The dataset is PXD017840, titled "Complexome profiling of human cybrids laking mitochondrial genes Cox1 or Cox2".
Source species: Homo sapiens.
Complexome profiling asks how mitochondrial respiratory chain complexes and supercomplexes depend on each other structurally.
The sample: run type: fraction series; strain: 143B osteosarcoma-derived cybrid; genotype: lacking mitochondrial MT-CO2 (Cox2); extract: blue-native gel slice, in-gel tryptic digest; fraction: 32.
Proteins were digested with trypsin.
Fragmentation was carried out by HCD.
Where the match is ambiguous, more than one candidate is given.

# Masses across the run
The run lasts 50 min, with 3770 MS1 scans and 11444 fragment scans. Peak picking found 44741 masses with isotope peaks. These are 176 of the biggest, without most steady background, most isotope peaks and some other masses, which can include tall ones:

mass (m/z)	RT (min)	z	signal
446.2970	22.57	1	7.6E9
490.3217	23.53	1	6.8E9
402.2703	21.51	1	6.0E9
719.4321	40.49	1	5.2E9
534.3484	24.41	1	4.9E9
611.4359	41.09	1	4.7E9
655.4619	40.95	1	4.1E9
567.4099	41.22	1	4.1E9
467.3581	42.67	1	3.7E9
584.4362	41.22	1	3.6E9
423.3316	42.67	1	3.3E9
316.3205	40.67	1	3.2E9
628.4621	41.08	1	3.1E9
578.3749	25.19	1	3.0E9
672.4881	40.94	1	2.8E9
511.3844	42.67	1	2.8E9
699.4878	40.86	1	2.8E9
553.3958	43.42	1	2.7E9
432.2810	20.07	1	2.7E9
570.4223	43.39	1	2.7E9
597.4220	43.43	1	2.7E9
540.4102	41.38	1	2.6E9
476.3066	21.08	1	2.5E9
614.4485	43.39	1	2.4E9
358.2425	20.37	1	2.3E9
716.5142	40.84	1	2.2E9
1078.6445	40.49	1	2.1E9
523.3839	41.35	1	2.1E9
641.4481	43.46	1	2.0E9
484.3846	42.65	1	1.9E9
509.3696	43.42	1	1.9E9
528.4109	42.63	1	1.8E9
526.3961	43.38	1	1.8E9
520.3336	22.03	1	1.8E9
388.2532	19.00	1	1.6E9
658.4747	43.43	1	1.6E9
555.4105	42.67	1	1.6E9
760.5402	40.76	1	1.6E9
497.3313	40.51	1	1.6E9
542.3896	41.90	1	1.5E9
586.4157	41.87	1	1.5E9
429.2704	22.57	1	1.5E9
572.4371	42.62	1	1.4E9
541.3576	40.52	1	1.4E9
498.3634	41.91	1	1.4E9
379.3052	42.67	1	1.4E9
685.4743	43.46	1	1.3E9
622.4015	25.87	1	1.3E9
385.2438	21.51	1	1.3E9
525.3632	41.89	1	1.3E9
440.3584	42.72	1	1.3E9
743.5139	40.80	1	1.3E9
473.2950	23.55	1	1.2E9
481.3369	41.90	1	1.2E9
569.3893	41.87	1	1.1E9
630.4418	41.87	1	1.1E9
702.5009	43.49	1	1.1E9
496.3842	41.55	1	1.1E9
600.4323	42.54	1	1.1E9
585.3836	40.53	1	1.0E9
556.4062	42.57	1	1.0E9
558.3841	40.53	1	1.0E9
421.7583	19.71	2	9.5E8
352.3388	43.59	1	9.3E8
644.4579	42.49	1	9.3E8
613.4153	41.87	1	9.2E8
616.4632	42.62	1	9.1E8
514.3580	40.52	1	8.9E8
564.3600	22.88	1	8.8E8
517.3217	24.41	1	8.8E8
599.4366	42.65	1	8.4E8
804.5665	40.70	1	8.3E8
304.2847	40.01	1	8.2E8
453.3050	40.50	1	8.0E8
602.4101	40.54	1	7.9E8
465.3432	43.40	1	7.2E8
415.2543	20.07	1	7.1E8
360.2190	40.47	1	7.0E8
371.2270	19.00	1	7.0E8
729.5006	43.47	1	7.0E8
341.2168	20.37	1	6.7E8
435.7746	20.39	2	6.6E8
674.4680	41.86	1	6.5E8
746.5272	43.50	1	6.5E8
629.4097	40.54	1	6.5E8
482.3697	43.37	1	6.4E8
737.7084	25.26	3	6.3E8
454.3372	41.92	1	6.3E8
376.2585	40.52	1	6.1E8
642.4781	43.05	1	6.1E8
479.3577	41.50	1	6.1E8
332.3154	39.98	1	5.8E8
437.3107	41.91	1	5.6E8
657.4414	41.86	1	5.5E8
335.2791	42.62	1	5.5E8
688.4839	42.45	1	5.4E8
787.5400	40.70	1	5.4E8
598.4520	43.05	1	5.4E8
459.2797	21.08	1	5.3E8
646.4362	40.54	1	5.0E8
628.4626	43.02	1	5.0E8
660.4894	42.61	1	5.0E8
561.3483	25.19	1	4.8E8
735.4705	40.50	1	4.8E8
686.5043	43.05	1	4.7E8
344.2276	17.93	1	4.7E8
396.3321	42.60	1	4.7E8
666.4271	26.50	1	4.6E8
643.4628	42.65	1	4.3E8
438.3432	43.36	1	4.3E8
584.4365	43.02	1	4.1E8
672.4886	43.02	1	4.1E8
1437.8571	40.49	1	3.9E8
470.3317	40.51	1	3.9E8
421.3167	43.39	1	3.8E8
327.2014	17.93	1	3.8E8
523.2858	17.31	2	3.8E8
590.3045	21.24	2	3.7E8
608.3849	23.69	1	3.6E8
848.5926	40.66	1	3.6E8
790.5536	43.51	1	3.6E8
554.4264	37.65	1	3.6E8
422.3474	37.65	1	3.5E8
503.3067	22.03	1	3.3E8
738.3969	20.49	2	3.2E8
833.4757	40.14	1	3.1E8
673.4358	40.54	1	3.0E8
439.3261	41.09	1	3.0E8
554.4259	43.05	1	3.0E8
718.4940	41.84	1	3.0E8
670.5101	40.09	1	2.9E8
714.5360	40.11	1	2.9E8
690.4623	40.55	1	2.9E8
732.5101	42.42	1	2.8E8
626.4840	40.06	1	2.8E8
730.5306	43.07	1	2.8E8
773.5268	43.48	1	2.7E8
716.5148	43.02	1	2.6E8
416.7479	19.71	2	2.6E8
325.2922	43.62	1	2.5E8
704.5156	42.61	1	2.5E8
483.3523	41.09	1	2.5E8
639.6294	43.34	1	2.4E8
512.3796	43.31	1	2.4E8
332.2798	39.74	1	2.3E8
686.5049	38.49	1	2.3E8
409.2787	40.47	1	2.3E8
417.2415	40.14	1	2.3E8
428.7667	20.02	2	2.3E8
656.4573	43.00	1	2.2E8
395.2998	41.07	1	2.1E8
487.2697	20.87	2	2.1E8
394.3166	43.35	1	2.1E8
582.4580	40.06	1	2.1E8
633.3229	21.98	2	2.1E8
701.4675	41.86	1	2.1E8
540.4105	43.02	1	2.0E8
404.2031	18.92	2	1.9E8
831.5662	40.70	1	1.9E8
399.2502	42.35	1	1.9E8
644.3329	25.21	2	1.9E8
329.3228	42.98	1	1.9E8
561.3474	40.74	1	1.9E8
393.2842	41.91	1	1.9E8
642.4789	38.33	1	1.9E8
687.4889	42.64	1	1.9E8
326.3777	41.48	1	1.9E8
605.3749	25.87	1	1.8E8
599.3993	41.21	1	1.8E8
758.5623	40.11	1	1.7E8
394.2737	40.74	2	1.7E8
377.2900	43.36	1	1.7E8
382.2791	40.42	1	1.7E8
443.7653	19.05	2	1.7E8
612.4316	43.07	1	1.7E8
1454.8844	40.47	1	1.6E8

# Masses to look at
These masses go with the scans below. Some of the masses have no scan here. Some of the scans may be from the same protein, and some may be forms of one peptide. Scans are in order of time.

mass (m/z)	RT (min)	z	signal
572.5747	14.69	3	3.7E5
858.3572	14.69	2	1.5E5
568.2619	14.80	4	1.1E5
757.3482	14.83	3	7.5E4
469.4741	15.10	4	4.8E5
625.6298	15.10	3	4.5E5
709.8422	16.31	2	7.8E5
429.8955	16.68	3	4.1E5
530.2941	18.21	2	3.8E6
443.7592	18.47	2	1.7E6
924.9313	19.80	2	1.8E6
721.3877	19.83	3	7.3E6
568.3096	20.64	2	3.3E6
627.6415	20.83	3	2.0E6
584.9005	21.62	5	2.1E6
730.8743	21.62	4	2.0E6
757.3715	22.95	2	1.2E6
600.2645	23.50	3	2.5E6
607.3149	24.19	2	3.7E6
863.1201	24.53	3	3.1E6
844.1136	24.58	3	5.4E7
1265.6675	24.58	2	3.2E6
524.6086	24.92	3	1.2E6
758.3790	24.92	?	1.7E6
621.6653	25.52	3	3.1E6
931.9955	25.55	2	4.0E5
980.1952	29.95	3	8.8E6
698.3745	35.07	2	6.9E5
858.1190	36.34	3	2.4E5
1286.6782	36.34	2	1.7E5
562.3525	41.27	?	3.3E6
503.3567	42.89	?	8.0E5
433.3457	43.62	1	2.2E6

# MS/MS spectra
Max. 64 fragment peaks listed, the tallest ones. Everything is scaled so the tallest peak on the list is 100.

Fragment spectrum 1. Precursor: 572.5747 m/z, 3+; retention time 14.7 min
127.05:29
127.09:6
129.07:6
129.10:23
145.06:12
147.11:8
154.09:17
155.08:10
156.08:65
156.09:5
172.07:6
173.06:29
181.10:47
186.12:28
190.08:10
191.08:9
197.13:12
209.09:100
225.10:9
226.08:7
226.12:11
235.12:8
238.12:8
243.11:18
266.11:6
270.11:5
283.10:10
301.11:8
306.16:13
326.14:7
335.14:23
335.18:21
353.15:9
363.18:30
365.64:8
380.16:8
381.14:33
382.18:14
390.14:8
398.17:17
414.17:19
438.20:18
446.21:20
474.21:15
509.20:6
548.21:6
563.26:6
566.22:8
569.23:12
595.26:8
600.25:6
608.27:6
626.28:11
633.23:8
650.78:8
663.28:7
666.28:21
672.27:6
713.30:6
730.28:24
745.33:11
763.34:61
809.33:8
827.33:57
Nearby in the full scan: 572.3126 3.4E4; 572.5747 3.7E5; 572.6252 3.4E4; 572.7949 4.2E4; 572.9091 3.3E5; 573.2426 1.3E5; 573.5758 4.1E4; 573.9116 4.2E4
Labelled peaks: {"156.08": "y1 +H", "243.11": "y2 +S", "390.14": "y3 +M(ox)", "633.23": "y6 +GAD", "730.28": "y7 +P", "365.64": "y7^2+", "827.33": "y8 +P", "414.17": "y8^2+", "595.26": "y12^2+", "225.10": "y2-H2O", "326.14": "y3-CH4SO", "569.23": "y6-CH4SO", "666.28": "y7-CH4SO", "763.34": "y8-CH4SO", "809.33": "y8-H2O", "563.26": "y12-CH4SO^2+", "209.09": "b2-H2O", "266.11": "b3-H2O", "381.14": "b4-H2O", "509.20": "b5-H2O", "566.22": "b6-H2O", "663.28": "b7-H2O", "226.12": "internal-GPA", "270.11": "internal-PGD", "301.11": "internal-GDQ", "306.16": "internal-PAH", "363.18": "internal-GPAH", "398.17": "internal-PGDQ", "438.20": "internal-PPGAD"}
Sequence: EPGDQGPAHPPGADM(ox)SH (probable)

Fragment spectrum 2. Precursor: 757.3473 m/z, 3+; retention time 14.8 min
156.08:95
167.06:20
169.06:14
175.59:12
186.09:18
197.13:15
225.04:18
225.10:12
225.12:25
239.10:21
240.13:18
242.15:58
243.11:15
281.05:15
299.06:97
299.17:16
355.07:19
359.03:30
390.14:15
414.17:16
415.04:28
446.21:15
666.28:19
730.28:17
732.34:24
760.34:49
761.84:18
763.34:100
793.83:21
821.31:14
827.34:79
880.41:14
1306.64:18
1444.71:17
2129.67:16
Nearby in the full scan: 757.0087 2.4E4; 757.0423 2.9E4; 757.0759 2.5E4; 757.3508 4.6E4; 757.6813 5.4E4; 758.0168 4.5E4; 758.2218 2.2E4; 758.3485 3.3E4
Against scan 1, the neutral mass is about 554.32 Da heavier. Shared peaks include that scan's y1, y2, y3, y7, y8 and y8^2+.
Labelled peaks: {"156.08": "y1 +H", "243.11": "y2 +S", "390.14": "y3 +M(ox)", "730.28": "y7", "827.34": "y8 +P", "414.17": "y8^2+", "793.83": "y16^2+", "242.15": "b2 +LQ", "299.17": "b3 +G", "1306.64": "b13", "225.10": "y2-H2O", "763.34": "y8-CH4SO", "761.84": "y16-CH4SO^2+", "225.12": "b2-NH3"}
Sequence: LQGQKEPGDQGPAHPPGADM(ox)SH (probable)

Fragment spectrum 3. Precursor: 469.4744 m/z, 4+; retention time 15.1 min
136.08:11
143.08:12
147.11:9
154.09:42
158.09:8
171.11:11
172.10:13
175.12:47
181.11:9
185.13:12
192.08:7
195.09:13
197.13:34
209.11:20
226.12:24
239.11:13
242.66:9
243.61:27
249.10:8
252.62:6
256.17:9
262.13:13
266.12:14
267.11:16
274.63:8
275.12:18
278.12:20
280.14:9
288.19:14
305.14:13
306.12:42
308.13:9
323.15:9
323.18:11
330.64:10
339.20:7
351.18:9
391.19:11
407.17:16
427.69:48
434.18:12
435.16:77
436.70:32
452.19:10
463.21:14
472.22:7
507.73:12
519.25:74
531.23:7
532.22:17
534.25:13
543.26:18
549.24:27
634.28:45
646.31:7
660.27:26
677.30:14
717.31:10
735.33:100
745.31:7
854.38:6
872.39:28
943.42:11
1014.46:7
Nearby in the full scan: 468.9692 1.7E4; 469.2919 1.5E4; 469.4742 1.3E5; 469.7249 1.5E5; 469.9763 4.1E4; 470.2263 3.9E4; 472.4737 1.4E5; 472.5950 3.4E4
Labelled peaks: {"175.12": "y1 +R", "391.19": "y3 +SE", "519.25": "y5 +GA", "634.28": "y6 +D", "735.33": "y7 +T", "872.39": "y8 +H", "436.70": "y8^2+", "943.42": "y9 +A", "472.22": "y9^2+", "1014.46": "y10 +A", "507.73": "y10^2+", "543.26": "y11^2+ +A", "323.15": "b3 +QGH", "452.19": "b4 +E", "549.24": "b5 +P", "275.12": "b5^2+", "677.30": "b6 +Q", "717.31": "y7-H2O", "854.38": "y8-H2O", "427.69": "y8-H2O^2+", "463.21": "y9-H2O^2+", "534.25": "y11-H2O^2+", "305.14": "b3-H2O", "306.12": "b3-NH3", "434.18": "b4-H2O", "435.16": "b4-NH3", "531.23": "b5-H2O", "532.22": "b5-NH3", "266.12": "b5-H2O^2+", "660.27": "b6-NH3", "330.64": "b6-NH3^2+", "158.09": "a2", "143.08": "internal-AA", "185.13": "internal-LA", "195.09": "internal-GH", "226.12": "internal-PQ", "239.11": "internal-HT", "249.10": "internal-HE-H2O", "256.17": "internal-LAA", "267.11": "internal-HE", "280.14": "internal-AAH", "339.20": "internal-PQL", "351.18": "internal-AAAH"}
Sequence: QGHEPQLAAAHTDGASER (secure)

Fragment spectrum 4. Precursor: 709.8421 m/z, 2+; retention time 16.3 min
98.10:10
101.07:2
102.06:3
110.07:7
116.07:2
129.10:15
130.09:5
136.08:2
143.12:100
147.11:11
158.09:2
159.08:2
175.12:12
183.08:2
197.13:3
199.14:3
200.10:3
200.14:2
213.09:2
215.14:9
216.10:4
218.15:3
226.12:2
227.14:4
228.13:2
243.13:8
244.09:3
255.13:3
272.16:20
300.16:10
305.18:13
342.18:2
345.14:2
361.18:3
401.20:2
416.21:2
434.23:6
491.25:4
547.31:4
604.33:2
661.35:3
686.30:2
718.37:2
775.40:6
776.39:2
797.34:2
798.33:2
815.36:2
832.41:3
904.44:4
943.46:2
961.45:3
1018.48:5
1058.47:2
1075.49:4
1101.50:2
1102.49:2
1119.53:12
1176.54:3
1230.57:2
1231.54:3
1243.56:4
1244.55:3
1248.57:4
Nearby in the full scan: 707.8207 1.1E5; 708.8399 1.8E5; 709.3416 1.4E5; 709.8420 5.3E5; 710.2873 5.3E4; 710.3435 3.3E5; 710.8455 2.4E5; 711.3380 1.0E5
Labelled peaks: {"147.11": "y1 +K", "218.15": "y2 +A", "305.18": "y3 +S", "434.23": "y4 +E", "547.31": "y5 +L", "661.35": "y6 +N", "775.40": "y7 +N", "904.44": "y8 +E", "1018.48": "y9 +N", "1119.53": "y10 +T", "1248.57": "y11 +E", "300.16": "b2 +(cam)-IE", "401.20": "b3 +T", "129.10": "y1-H2O", "130.09": "y1-NH3", "200.14": "y2-H2O", "416.21": "y4-H2O", "1102.49": "y10-NH3", "1230.57": "y11-H2O", "1231.54": "y11-NH3", "143.12": "a1", "272.16": "a2", "159.08": "internal-SA", "215.14": "internal-LE-CO", "216.10": "internal-TN", "228.13": "internal-NL", "243.13": "internal-LE", "244.09": "internal-NE", "342.18": "internal-NNL", "345.14": "internal-ETN", "102.06": "imm(E)"}
Sequence: (cam)-IETNENNLESAK (favoured)

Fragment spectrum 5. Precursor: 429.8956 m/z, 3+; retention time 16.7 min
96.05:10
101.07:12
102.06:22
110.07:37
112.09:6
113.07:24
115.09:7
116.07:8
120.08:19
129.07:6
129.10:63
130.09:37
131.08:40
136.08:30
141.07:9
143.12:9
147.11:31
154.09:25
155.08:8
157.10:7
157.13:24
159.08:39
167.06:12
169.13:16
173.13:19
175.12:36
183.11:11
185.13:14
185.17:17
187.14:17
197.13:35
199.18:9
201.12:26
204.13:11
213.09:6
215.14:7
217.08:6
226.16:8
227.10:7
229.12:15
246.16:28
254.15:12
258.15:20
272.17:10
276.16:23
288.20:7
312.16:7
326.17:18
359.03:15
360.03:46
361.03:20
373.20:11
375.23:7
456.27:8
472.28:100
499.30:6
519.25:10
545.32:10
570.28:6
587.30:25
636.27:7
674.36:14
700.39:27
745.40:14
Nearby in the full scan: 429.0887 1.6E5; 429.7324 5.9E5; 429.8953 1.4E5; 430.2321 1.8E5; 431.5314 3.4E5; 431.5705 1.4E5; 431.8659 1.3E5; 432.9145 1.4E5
Labelled peaks: {"175.12": "y1 +R", "272.17": "y2 +P", "499.30": "y4 +QV", "159.08": "b1 +(cam)-T", "472.28": "b4 +TVL", "674.36": "b6 +AM", "131.08": "a1", "101.07": "imm(Q)", "112.09": "imm(R-NH3)"}
Sequence: (cam)-TTVLAMDQVPR (probable)

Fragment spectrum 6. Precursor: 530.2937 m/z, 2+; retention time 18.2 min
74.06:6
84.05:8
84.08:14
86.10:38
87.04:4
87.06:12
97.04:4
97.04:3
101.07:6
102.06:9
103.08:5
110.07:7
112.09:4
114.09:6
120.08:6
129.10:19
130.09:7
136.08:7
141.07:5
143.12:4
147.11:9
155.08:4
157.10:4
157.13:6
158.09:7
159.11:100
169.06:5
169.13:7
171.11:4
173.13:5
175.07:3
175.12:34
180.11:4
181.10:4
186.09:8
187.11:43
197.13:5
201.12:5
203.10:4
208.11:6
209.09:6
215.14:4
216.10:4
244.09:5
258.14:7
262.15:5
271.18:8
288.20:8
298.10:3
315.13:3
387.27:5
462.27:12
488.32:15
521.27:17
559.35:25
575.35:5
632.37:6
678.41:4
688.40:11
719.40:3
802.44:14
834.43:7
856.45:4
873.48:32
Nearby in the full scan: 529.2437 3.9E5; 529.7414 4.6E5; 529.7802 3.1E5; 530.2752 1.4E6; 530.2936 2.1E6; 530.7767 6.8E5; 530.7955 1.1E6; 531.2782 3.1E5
Labelled peaks: {"175.12": "y1 +R", "262.15": "y2 +S", "559.35": "y5 +IAL", "688.40": "y6 +E", "802.44": "y7 +N", "873.48": "y8 +A", "187.11": "b2 +SV", "258.14": "b3 +A", "158.09": "y1-NH3", "271.18": "y5-H2O^2+", "856.45": "y8-NH3", "159.11": "a2", "143.12": "internal-VA-CO", "171.11": "internal-VA", "173.13": "internal-LS-CO", "186.09": "internal-AN", "201.12": "internal-LS", "216.10": "internal-NE-CO", "244.09": "internal-NE", "315.13": "internal-ANE", "84.05": "imm(E-H2O)", "86.10": "imm(L/I)", "87.06": "imm(N)", "102.06": "imm(E)", "112.09": "imm(R-NH3)"}
Sequence: SVANEIALSR (uncertain); alternatively SAVNEIALSR (outside chance)
Two adjacent residues could be the other way round.

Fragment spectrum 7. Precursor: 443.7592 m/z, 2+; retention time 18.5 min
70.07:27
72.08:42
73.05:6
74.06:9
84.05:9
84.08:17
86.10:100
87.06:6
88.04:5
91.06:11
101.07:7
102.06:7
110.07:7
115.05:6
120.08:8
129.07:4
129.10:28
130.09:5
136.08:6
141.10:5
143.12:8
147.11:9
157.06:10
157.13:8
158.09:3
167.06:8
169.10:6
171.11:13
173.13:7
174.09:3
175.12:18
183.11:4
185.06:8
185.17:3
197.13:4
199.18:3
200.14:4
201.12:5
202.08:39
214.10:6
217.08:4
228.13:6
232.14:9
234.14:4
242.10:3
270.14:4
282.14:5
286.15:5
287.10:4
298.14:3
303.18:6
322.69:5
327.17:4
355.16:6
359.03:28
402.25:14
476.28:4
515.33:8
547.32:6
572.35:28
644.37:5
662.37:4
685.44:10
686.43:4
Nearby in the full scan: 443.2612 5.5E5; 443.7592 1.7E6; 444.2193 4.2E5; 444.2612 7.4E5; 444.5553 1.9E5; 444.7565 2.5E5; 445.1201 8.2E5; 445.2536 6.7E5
Labelled peaks: {"175.12": "y1 +R", "303.18": "y2 +Q", "402.25": "y3 +V", "515.33": "y4 +L", "572.35": "y5 +G", "685.44": "y6 +L", "202.08": "b2 +SN", "158.09": "y1-NH3", "286.15": "y2-NH3", "185.06": "b2-NH3", "298.14": "b3-NH3", "355.16": "b4-NH3", "174.09": "a2", "143.12": "internal-LG-CO", "171.11": "internal-LG", "200.14": "internal-NL-CO", "228.13": "internal-NL", "72.08": "imm(V)", "84.05": "imm(Q-NH3)", "86.10": "imm(L/I)", "87.06": "imm(N)", "101.07": "imm(Q)"}
Sequence: SNLGLVQR (secure)

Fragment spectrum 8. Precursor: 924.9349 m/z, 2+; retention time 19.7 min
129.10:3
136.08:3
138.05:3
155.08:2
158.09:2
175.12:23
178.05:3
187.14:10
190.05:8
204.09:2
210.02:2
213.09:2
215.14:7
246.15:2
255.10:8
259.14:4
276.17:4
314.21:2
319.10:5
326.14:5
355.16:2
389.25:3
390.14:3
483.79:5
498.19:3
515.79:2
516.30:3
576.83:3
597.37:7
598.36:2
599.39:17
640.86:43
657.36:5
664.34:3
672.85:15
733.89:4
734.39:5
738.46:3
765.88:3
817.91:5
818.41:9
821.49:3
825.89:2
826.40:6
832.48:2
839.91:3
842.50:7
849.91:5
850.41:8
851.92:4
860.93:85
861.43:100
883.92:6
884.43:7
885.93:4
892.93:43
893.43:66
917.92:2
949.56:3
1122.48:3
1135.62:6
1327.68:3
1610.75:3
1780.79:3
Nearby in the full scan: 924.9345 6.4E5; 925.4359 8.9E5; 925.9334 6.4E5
Labelled peaks: {"175.12": "y1 +R", "276.17": "y2 +T", "389.25": "y3 +L", "599.39": "y5 +PL", "515.79": "y8^2+ +QM(ox)R", "672.85": "y12^2+", "765.88": "y14^2+ +AD", "190.05": "b1 +(ac)-M(ox)", "319.10": "b2 +E", "390.14": "b3 +A", "158.09": "y1-NH3", "259.14": "y2-NH3", "738.46": "y6-NH3", "483.79": "y8-CH4SO^2+", "1327.68": "y12-NH3", "640.86": "y12-CH4SO^2+", "664.34": "y12-NH3^2+", "733.89": "y14-CH4SO^2+", "255.10": "b2-CH4SO", "326.14": "b3-CH4SO", "498.19": "b5-CH4SO", "1610.75": "b15-CH4SO", "892.93": "p-CH4SO^2+", "734.39": "y14-CH4SO^2+ M+1", "893.43": "p-CH4SO^2+ M+1"}
Sequence: (ac)-M(ox)EADGAGEQM(ox)RPLLTR (secure)

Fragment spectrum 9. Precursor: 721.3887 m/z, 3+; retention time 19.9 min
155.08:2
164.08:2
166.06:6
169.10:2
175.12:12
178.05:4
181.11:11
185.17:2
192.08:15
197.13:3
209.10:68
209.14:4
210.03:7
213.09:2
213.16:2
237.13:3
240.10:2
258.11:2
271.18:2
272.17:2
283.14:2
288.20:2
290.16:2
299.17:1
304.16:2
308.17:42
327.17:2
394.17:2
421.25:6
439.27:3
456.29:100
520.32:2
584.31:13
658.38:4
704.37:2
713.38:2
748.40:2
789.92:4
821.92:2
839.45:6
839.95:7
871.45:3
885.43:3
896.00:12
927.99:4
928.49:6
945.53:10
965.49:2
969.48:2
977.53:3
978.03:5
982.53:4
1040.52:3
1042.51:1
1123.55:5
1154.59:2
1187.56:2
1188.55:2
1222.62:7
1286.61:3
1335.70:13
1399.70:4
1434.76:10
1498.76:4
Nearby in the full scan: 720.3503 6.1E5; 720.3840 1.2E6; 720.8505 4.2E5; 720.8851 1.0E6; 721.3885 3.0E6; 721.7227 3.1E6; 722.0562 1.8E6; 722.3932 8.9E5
Labelled peaks: {"175.12": "y1 +R", "288.20": "y2 +L", "456.29": "y4 +PA", "982.53": "y9", "748.40": "y14^2+", "821.92": "y15^2+ +M(ox)", "871.45": "y16^2+ +V", "927.99": "y17^2+ +I", "977.53": "y18^2+ +V", "209.10": "b2 +AH", "308.17": "b3 +V", "421.25": "b4 +I", "520.32": "b5 +V", "271.18": "y2-NH3", "439.27": "y4-NH3", "1335.70": "y12-H2O", "704.37": "y13-NH3^2+", "789.92": "y15-CH4SO^2+", "839.45": "y16-CH4SO^2+", "896.00": "y17-CH4SO^2+", "945.53": "y18-CH4SO^2+", "290.16": "b3-H2O", "181.11": "a2", "169.10": "internal-PA", "185.17": "internal-VI-CO", "209.14": "internal-HV-CO", "213.09": "internal-DP", "213.16": "internal-VI", "237.13": "internal-HV", "839.95": "y16-CH4SO^2+ M+1", "928.49": "y17^2+ M+1", "978.03": "y18^2+ M+1"}
Sequence: AHVIVM(ox)AATNRPNSIDPALR (probable)

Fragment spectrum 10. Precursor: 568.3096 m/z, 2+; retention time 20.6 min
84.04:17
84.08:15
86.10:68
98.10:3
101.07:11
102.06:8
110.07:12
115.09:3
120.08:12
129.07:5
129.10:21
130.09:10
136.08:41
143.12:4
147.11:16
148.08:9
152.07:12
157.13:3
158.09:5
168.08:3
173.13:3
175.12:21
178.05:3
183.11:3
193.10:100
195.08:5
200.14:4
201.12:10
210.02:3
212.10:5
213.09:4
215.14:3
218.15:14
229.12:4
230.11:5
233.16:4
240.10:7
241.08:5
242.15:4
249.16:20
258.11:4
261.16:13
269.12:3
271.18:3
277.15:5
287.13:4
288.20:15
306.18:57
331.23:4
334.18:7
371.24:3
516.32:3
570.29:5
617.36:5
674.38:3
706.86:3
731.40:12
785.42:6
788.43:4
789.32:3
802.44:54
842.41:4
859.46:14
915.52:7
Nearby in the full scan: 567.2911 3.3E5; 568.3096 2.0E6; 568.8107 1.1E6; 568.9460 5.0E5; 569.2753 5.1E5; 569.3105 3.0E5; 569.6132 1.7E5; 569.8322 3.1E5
Labelled peaks: none
Sequence: no confident match

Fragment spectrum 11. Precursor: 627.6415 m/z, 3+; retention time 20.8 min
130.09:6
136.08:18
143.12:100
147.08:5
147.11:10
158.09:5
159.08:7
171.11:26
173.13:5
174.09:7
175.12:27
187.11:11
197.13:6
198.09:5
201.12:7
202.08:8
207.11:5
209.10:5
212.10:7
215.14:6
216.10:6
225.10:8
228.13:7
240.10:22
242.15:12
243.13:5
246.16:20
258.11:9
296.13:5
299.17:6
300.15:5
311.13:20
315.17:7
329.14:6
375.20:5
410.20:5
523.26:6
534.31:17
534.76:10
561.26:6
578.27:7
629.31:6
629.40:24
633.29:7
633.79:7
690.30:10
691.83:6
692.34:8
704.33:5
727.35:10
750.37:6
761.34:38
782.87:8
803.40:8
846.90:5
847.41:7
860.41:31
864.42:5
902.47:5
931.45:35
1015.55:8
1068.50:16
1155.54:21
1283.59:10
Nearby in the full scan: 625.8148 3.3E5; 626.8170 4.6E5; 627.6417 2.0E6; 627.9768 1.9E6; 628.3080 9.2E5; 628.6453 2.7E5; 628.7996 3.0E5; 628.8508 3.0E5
Labelled peaks: {"147.11": "y1 +K", "197.13": "y3^2+ +VF", "1068.50": "y9", "534.76": "y9^2+", "1155.54": "y10 +S", "578.27": "y10^2+", "1283.59": "y11 +Q", "691.83": "y12^2+ +V", "130.09": "y1-NH3", "633.29": "y11-H2O^2+", "633.79": "y11-NH3^2+", "692.34": "y12^2+ M+1"}
Sequence: VNGEVVQSSNTNQMVFK (probable)

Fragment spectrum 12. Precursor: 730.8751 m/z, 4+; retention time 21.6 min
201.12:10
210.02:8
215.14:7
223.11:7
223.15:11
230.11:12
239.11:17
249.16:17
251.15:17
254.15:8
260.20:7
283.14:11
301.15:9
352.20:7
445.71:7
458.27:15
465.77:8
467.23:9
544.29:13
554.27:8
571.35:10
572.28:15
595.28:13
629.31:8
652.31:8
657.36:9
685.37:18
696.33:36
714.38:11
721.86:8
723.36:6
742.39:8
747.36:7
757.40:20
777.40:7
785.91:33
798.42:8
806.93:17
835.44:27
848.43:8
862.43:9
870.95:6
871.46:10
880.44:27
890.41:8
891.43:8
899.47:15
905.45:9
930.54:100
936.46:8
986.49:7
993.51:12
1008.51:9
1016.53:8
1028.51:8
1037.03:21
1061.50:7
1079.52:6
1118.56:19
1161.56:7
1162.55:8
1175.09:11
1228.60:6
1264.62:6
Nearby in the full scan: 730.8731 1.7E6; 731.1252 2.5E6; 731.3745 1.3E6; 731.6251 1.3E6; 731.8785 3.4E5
Labelled peaks: {"467.23": "y3 +YER", "595.28": "y4 +Q", "696.33": "y5 +T", "890.41": "y6 +H(cam)", "445.71": "y6^2+", "1228.60": "y9 +PLQ", "742.39": "y11^2+ +VR", "785.91": "y12^2+ +S", "835.44": "y13^2+ +V", "899.47": "y14^2+ +Q", "993.51": "y16^2+ +ST", "1037.03": "y17^2+ +S", "1118.56": "y18^2+ +Y", "1175.09": "y19^2+ +L", "936.46": "y23^3+", "572.28": "b5", "685.37": "b6 +L", "848.43": "b7 +Y", "777.40": "y12-NH3^2+", "1028.51": "y17-NH3^2+", "554.27": "b5-H2O", "544.29": "a5", "352.20": "internal-THL"}
Sequence: LGYTHLYSSTQVSVRPLQH(cam)TQYER (probable)

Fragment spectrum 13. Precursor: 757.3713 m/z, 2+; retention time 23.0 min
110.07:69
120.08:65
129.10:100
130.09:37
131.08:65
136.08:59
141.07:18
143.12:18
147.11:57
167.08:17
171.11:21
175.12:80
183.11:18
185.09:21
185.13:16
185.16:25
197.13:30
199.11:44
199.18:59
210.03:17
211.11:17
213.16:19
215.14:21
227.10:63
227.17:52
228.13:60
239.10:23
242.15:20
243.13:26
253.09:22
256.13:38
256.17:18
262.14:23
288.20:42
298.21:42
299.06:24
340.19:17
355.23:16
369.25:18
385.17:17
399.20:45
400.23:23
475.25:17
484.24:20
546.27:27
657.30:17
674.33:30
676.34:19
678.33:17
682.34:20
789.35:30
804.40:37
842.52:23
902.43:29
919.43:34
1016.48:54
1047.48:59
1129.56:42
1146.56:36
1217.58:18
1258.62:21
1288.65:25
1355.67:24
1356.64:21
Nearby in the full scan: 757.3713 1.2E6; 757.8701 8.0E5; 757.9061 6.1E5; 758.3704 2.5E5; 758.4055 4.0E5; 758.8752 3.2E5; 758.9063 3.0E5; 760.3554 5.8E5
Labelled peaks: {"147.11": "y1 +K", "262.14": "y2 +D", "399.20": "y3 +H", "546.27": "y4 +F", "674.33": "y5 +Q", "789.35": "y6 +D", "902.43": "y7 +L", "1016.48": "y8 +N", "1129.56": "y9 +L", "1258.62": "y10 +E", "1355.67": "y11 +P", "678.33": "y11^2+", "256.13": "b2 +(cam)-TP", "385.17": "b3 +E", "129.10": "y1-H2O", "130.09": "y1-NH3", "657.30": "y5-NH3", "131.08": "a1", "228.13": "a2", "340.19": "internal-PEL", "682.34": "internal-PELNLD", "110.07": "imm(H)", "120.08": "imm(F)"}
Sequence: (cam)-TPELNLDQFHDK (favoured)

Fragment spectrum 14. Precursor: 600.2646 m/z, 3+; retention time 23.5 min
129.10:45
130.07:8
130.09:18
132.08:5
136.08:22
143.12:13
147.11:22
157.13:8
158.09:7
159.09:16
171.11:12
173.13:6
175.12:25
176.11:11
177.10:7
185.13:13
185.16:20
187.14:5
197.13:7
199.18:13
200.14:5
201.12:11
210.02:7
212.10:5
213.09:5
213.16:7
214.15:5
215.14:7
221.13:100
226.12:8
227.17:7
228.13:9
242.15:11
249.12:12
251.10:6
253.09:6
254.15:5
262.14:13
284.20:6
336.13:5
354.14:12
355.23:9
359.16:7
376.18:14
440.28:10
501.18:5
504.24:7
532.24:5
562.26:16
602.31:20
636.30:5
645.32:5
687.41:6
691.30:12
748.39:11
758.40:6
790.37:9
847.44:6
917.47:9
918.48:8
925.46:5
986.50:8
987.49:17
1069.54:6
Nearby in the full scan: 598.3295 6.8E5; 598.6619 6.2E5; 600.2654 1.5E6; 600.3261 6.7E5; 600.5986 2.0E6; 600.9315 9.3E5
Labelled peaks: {"147.11": "y1 +K", "262.14": "y2 +D", "376.18": "y3 +N", "562.26": "y4 +W", "691.30": "y5 +E", "790.37": "y6 +V", "249.12": "b2 +TF", "129.10": "y1-H2O", "130.09": "y1-NH3", "359.16": "y3-NH3", "221.13": "a2", "336.13": "internal-TDH-H2O", "354.14": "internal-TDH", "501.18": "internal-TDHM(ox)", "159.09": "imm(W)"}
Sequence: TFTDHM(ox)LM(ox)VEWNDK (secure)

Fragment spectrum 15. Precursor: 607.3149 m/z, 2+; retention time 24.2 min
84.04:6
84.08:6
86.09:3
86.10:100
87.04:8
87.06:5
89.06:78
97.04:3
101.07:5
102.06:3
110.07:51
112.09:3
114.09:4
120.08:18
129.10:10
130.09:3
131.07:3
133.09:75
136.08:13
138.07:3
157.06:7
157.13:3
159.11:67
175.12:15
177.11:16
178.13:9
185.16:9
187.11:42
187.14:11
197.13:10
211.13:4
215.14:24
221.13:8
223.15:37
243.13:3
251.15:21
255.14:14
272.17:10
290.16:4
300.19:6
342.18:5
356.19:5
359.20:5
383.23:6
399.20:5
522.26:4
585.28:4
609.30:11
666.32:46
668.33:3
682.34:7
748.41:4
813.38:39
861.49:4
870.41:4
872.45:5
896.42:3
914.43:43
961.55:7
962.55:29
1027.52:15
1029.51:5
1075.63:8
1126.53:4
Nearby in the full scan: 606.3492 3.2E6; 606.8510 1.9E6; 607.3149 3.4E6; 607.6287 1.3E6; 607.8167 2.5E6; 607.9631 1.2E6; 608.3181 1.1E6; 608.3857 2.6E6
Labelled peaks: {"175.12": "y1 +R", "272.17": "y2 +P", "359.20": "y3 +S", "522.26": "y4 +Y", "609.30": "y5 +S", "666.32": "y6 +G", "813.38": "y7 +F", "914.43": "y8 +T", "1027.52": "y9 +I", "187.11": "b2 +SV", "300.19": "b3 +I", "255.14": "y2-NH3", "342.18": "y3-NH3", "896.42": "y8-H2O", "383.23": "b4-H2O", "159.11": "a2", "187.14": "internal-IT-CO", "197.13": "internal-IT-H2O", "215.14": "internal-IT", "86.10": "imm(L/I)", "112.09": "imm(R-NH3)", "120.08": "imm(F)", "136.08": "imm(Y)"}
Sequence: SVITFGSYSPR (secure)

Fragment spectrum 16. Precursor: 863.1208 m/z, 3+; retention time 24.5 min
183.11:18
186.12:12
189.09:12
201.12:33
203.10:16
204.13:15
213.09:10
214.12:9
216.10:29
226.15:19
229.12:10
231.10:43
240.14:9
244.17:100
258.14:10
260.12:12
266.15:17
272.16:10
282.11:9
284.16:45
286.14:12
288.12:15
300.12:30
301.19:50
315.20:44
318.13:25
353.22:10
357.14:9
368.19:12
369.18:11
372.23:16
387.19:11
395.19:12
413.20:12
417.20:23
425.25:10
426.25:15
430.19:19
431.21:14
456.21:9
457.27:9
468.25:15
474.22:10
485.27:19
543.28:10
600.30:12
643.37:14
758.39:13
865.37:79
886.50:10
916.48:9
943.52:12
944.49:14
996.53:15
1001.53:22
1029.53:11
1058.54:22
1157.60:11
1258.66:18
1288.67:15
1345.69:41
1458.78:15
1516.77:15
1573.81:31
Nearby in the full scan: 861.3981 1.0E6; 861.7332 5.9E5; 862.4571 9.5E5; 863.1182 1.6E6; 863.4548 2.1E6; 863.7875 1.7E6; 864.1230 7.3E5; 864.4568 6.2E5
Labelled peaks: {"244.17": "y2 +PK", "315.20": "y3 +A", "643.37": "y6 +QSI", "758.39": "y7 +D", "886.50": "y8 +K", "1058.54": "y9 +D(cam)", "1157.60": "y10 +V", "1258.66": "y11 +T", "1345.69": "y12 +S", "1458.78": "y13 +L", "1573.81": "y14 +D", "944.49": "y17^2+ +TNV", "1029.53": "y19^2+ +GI", "201.12": "b2 +IS", "431.21": "b4 +TE", "226.15": "y2-H2O", "183.11": "b2-H2O", "284.16": "b3-H2O", "413.20": "b4-H2O", "996.53": "b10-H2O", "272.16": "internal-GIT", "286.14": "internal-EVG", "300.12": "internal-STE-H2O", "318.13": "internal-STE", "387.19": "internal-TEVG", "417.20": "internal-STEV", "430.19": "internal-TNVD"}
Sequence: ISTEVGITNVDLSTVD(cam)KDQSIAPK (uncertain); alternatively ISTEVGITNVDLSTVDK(cam)DQSIAPK (outside chance); alternatively ISTEVGITNVDLSTVDKD(cam)QSIAPK (outside chance)
The site of the modification is ambiguous.

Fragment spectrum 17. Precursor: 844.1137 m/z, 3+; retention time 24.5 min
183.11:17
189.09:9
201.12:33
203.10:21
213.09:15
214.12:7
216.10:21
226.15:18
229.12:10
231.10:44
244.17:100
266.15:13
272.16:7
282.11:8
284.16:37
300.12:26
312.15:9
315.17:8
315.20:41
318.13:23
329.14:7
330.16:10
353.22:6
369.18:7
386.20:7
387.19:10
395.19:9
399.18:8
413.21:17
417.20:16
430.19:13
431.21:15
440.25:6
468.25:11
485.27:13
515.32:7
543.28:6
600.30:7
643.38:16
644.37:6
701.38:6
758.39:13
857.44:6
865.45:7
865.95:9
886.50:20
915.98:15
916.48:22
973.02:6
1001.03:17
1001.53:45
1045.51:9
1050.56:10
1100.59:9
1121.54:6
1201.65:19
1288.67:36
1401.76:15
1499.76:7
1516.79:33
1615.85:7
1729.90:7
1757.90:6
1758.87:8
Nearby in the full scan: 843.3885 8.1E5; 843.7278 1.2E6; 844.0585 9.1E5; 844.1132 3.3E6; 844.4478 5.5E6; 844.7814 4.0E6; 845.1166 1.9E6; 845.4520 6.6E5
Labelled peaks: {"244.17": "y2 +PK", "315.20": "y3 +A", "515.32": "y5 +SI", "643.38": "y6 +Q", "758.39": "y7 +D", "886.50": "y8 +K", "1001.53": "y9 +D", "1100.59": "y10 +V", "1201.65": "y11 +T", "1288.67": "y12 +S", "1401.76": "y13 +L", "701.38": "y13^2+", "1516.79": "y14 +D", "1615.85": "y15 +V", "1729.90": "y16 +N", "865.45": "y16^2+", "915.98": "y17^2+ +T", "1001.03": "y19^2+ +GI", "1050.56": "y20^2+ +V", "201.12": "b2 +IS", "431.21": "b4 +TE", "226.15": "y2-H2O", "1499.76": "y14-NH3", "183.11": "b2-H2O", "284.16": "b3-H2O", "413.21": "b4-H2O", "189.09": "internal-ST", "203.10": "internal-TE-CO", "213.09": "internal-TE-H2O", "214.12": "internal-NV", "216.10": "internal-TN", "229.12": "internal-EV", "231.10": "internal-TE", "272.16": "internal-GIT", "300.12": "internal-STE-H2O", "315.17": "internal-TNV", "318.13": "internal-STE", "329.14": "internal-NVD", "330.16": "internal-TEV", "386.20": "internal-GITN", "387.19": "internal-TEVG", "417.20": "internal-STEV", "430.19": "internal-TNVD", "865.95": "y16^2+ M+1", "916.48": "y17^2+ M+1"}
Sequence: ISTEVGITNVDLSTVDKDQSIAPK (secure)

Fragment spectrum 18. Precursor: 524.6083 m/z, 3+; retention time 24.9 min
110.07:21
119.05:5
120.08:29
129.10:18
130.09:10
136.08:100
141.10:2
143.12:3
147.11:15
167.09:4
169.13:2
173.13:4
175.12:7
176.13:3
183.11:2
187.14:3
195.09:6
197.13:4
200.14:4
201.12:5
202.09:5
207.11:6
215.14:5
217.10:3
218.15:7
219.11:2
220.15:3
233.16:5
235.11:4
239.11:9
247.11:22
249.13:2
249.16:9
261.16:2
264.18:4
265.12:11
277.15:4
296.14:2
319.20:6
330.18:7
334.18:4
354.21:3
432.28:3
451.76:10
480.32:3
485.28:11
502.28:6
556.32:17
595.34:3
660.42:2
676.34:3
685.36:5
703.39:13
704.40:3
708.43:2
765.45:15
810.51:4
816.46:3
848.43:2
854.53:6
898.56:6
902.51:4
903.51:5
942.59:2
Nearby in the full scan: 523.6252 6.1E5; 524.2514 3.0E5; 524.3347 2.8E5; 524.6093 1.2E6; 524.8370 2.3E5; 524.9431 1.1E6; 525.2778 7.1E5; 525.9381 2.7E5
Labelled peaks: {"147.11": "y1 +K", "218.15": "y2 +A", "319.20": "y3 +T", "432.28": "y4 +L", "595.34": "y5 +Y", "708.43": "y6 +L", "765.45": "y7 +G", "902.51": "y8 +H", "451.76": "y8^2+", "502.28": "y9^2+ +T", "129.10": "y1-H2O", "130.09": "y1-NH3", "200.14": "y2-H2O", "201.12": "y2-NH3", "265.12": "a2", "167.09": "internal-HG-CO", "187.14": "internal-LT-CO", "195.09": "internal-HG", "197.13": "internal-LT-H2O", "215.14": "internal-LT", "239.11": "internal-TH", "249.16": "internal-YL-CO", "277.15": "internal-YL", "296.14": "internal-THG", "110.07": "imm(H)", "136.08": "imm(Y)", "903.51": "y8 M+1"}
Sequence: EYYLTHGLYLTAK (secure)

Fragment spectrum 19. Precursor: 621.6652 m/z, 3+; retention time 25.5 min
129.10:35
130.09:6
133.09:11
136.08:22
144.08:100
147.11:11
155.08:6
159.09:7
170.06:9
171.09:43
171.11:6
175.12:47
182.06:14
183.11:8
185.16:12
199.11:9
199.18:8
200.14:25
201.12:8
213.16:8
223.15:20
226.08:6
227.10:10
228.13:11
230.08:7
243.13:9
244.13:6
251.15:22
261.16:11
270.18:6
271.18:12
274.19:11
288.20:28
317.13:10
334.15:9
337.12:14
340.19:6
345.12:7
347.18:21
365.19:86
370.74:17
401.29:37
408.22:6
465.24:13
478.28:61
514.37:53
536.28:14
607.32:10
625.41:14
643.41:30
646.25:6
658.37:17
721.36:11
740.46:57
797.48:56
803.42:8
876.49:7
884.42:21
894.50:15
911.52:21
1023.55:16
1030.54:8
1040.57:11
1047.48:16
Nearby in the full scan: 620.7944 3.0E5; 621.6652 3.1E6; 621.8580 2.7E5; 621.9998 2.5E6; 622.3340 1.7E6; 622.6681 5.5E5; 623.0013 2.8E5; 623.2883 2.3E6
Labelled peaks: {"175.12": "y1 +R", "288.20": "y2 +L", "401.29": "y3 +I", "514.37": "y4 +L", "643.41": "y5 +E", "740.46": "y6 +P", "370.74": "y6^2+", "797.48": "y7 +G", "911.52": "y8 +N", "1040.57": "y9 +E", "228.13": "b2 +NL", "365.19": "b3 +H", "478.28": "b4 +I", "271.18": "y2-NH3", "625.41": "y5-H2O", "894.50": "y8-NH3", "1023.55": "y9-NH3", "347.18": "b3-H2O", "658.37": "b6-H2O", "200.14": "a2", "155.08": "internal-GP", "171.11": "internal-PT-CO", "199.11": "internal-PT", "223.15": "internal-LH-CO", "227.10": "internal-PE", "243.13": "internal-EL", "251.15": "internal-LH", "340.19": "internal-PEL", "646.25": "internal-PTM(ox)ENG"}
Sequence: NLHIPTM(ox)ENGPELILR (secure)

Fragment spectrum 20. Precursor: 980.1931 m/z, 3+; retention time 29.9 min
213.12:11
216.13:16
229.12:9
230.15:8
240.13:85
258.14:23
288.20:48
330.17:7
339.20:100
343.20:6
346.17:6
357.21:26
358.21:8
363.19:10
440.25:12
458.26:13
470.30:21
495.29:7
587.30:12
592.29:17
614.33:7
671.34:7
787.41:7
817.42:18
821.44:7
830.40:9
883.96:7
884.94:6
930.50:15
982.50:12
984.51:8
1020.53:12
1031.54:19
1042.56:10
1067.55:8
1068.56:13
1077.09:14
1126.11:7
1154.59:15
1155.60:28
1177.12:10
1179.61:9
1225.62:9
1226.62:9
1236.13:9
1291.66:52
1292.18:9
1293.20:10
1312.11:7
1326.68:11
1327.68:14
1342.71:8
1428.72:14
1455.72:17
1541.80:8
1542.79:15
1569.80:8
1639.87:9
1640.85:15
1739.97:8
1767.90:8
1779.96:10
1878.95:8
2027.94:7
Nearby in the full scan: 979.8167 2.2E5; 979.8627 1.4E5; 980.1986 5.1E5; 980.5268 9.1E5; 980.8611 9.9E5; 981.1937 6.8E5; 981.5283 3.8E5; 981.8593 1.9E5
Labelled peaks: {"288.20": "y2 +LR", "817.42": "y7", "930.50": "y8 +L", "1067.55": "y9 +H", "1154.59": "y10 +S", "1225.62": "y11 +A", "1326.68": "y12 +T", "1455.72": "y13 +Q(deam)", "1639.87": "y15 +AL", "1767.90": "y16 +Q", "984.51": "y18^2+ +TV", "1126.11": "y21^2+ +VLA", "458.26": "b4", "587.30": "b5 +E", "787.41": "b7 +TV", "440.25": "b4-H2O", "671.34": "b6-NH3", "330.17": "internal-ETV", "1226.62": "y11 M+1", "1327.68": "y12 M+1"}
Sequence: LSKEETVLATVQALQ(deam)TASHLSQQADLR (favoured); alternatively LSKEETVLATVQALQTASHLSQQADLR isolated at M+1 (outside chance); alternatively LSKEETVLATVQ(deam)ALQTASHLSQQADLR (outside chance)

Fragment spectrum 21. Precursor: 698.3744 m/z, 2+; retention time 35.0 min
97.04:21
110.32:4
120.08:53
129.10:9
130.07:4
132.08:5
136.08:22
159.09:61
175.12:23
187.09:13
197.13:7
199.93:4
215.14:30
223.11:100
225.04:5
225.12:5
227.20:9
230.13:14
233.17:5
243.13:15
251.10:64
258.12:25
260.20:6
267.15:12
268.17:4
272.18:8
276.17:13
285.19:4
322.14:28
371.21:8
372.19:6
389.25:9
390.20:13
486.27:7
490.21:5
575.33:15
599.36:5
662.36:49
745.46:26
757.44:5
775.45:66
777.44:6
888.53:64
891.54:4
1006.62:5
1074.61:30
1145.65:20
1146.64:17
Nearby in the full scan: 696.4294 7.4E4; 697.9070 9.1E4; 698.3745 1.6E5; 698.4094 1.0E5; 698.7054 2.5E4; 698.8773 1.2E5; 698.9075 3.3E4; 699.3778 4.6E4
Labelled peaks: {"175.12": "y1 +R", "276.17": "y2 +T", "389.25": "y3 +L", "575.33": "y4 +W", "662.36": "y5 +S", "775.45": "y6 +L", "888.53": "y7 +L", "1074.61": "y8 +W", "1145.65": "y9 +A", "251.10": "b2 +SY", "322.14": "b3 +A", "757.44": "y6-H2O", "490.21": "b4-H2O", "223.11": "a2", "197.13": "internal-LT-H2O", "215.14": "internal-LT", "230.13": "internal-AW-CO", "258.12": "internal-AW", "371.21": "internal-AWL", "136.08": "imm(Y)", "159.09": "imm(W)"}
Sequence: SYAWLLSWLTR (secure)

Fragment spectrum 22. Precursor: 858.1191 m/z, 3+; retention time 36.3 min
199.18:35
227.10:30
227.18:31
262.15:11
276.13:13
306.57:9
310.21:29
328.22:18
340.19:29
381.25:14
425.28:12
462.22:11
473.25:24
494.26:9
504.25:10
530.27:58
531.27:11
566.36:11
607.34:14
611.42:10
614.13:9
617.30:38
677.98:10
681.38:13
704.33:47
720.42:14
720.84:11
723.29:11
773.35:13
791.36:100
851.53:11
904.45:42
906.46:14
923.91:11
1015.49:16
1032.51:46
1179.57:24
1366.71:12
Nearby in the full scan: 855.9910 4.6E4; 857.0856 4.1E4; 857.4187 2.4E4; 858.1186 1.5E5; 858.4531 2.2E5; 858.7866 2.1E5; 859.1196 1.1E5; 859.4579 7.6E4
Labelled peaks: {"262.15": "y2 +SR", "473.25": "y4 +PN", "530.27": "y5 +G", "617.30": "y6 +S", "704.33": "y7 +S", "791.36": "y8 +S", "904.45": "y9 +L", "1032.51": "y10 +Q", "1179.57": "y11 +F", "227.18": "b2 +LL", "328.22": "b3 +T", "851.53": "b8", "773.35": "y8-H2O", "1015.49": "y10-NH3", "310.21": "b3-H2O", "381.25": "b4-H2O", "607.34": "b6-H2O", "720.42": "b7-H2O", "199.18": "a2", "227.10": "internal-PE", "276.13": "internal-FQ", "340.19": "internal-PEL", "566.36": "internal-PELIL", "681.38": "internal-PELILD"}
Sequence: LLTAPELILDQWFQLSSSGPNSR (secure)

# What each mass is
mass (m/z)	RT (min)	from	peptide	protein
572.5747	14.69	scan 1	EPGDQGPAHPPGADM(ox)SH	MRPS2
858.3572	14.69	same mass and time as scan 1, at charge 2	EPGDQGPAHPPGADM(ox)SH	MRPS2
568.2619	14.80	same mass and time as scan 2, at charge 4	LQGQKEPGDQGPAHPPGADM(ox)SH	MRPS2
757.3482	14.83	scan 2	LQGQKEPGDQGPAHPPGADM(ox)SH	MRPS2
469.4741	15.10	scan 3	QGHEPQLAAAHTDGASER	TCIRG1
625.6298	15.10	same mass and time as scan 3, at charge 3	QGHEPQLAAAHTDGASER	TCIRG1
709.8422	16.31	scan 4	(cam)-IETNENNLESAK (uncertain)	CKAP4, if the peptide is right
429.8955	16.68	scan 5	(cam)-TTVLAMDQVPR	NNT
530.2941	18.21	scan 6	SVANEIALSR (uncertain)	-
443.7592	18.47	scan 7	SNLGLVQR	CLCN7
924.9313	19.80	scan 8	(ac)-M(ox)EADGAGEQM(ox)RPLLTR	SLC4A7 (or a close relative)
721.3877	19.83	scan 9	AHVIVM(ox)AATNRPNSIDPALR	VCP
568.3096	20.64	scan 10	unassigned	-
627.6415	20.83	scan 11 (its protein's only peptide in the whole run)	VNGEVVQSSNTNQMVFK	FAHD2B (rests on one peptide)
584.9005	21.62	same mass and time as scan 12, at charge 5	LGYTHLYSSTQVSVRPLQH(cam)TQYER	DDOST
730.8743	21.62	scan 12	LGYTHLYSSTQVSVRPLQH(cam)TQYER	DDOST
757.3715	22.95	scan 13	(cam)-TPELNLDQFHDK (uncertain)	CANX, if the peptide is right
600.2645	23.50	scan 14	TFTDHM(ox)LM(ox)VEWNDK	BCAT2
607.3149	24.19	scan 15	SVITFGSYSPR	KRT84 (or a close relative), a contaminant
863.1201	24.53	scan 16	ISTEVGITNVDLSTVD(cam)KDQSIAPK (only a guess)	RPN2, if the peptide is right
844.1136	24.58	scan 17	ISTEVGITNVDLSTVDKDQSIAPK	RPN2
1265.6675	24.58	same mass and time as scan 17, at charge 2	ISTEVGITNVDLSTVDKDQSIAPK	RPN2
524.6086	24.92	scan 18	EYYLTHGLYLTAK	PIGU
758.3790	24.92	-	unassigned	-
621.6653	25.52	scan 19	NLHIPTM(ox)ENGPELILR	BCAT2
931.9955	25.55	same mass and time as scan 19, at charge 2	NLHIPTM(ox)ENGPELILR	BCAT2
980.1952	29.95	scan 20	LSKEETVLATVQALQ(deam)TASHLSQQADLR (modification uncertain)	RPN2
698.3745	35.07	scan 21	SYAWLLSWLTR	BCS1L
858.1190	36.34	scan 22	LLTAPELILDQWFQLSSSGPNSR	ESYT1
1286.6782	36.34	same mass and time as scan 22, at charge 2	LLTAPELILDQWFQLSSSGPNSR	ESYT1
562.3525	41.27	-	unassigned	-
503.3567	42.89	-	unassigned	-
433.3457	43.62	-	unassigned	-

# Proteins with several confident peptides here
- Scans 1 and 2: 2 peptides of Small ribosomal subunit protein uS2m (MRPS2, Q9Y399). These scans cover residues 273-294 of its 296 residues.
- Scans 14 and 19: 2 peptides of Branched-chain-amino-acid aminotransferase, mitochondrial (BCAT2, O15382). These scans cover residues 60-73 and 356-371 of its 392 residues.
- Scans 17 and 20: 2 peptides of Dolichyl-diphosphooligosaccharide--protein glycosyltransferase subunit 2 (RPN2, P04844). These scans cover residues 152-178 and 369-392 of its 631 residues. Scan 16 may belong here too.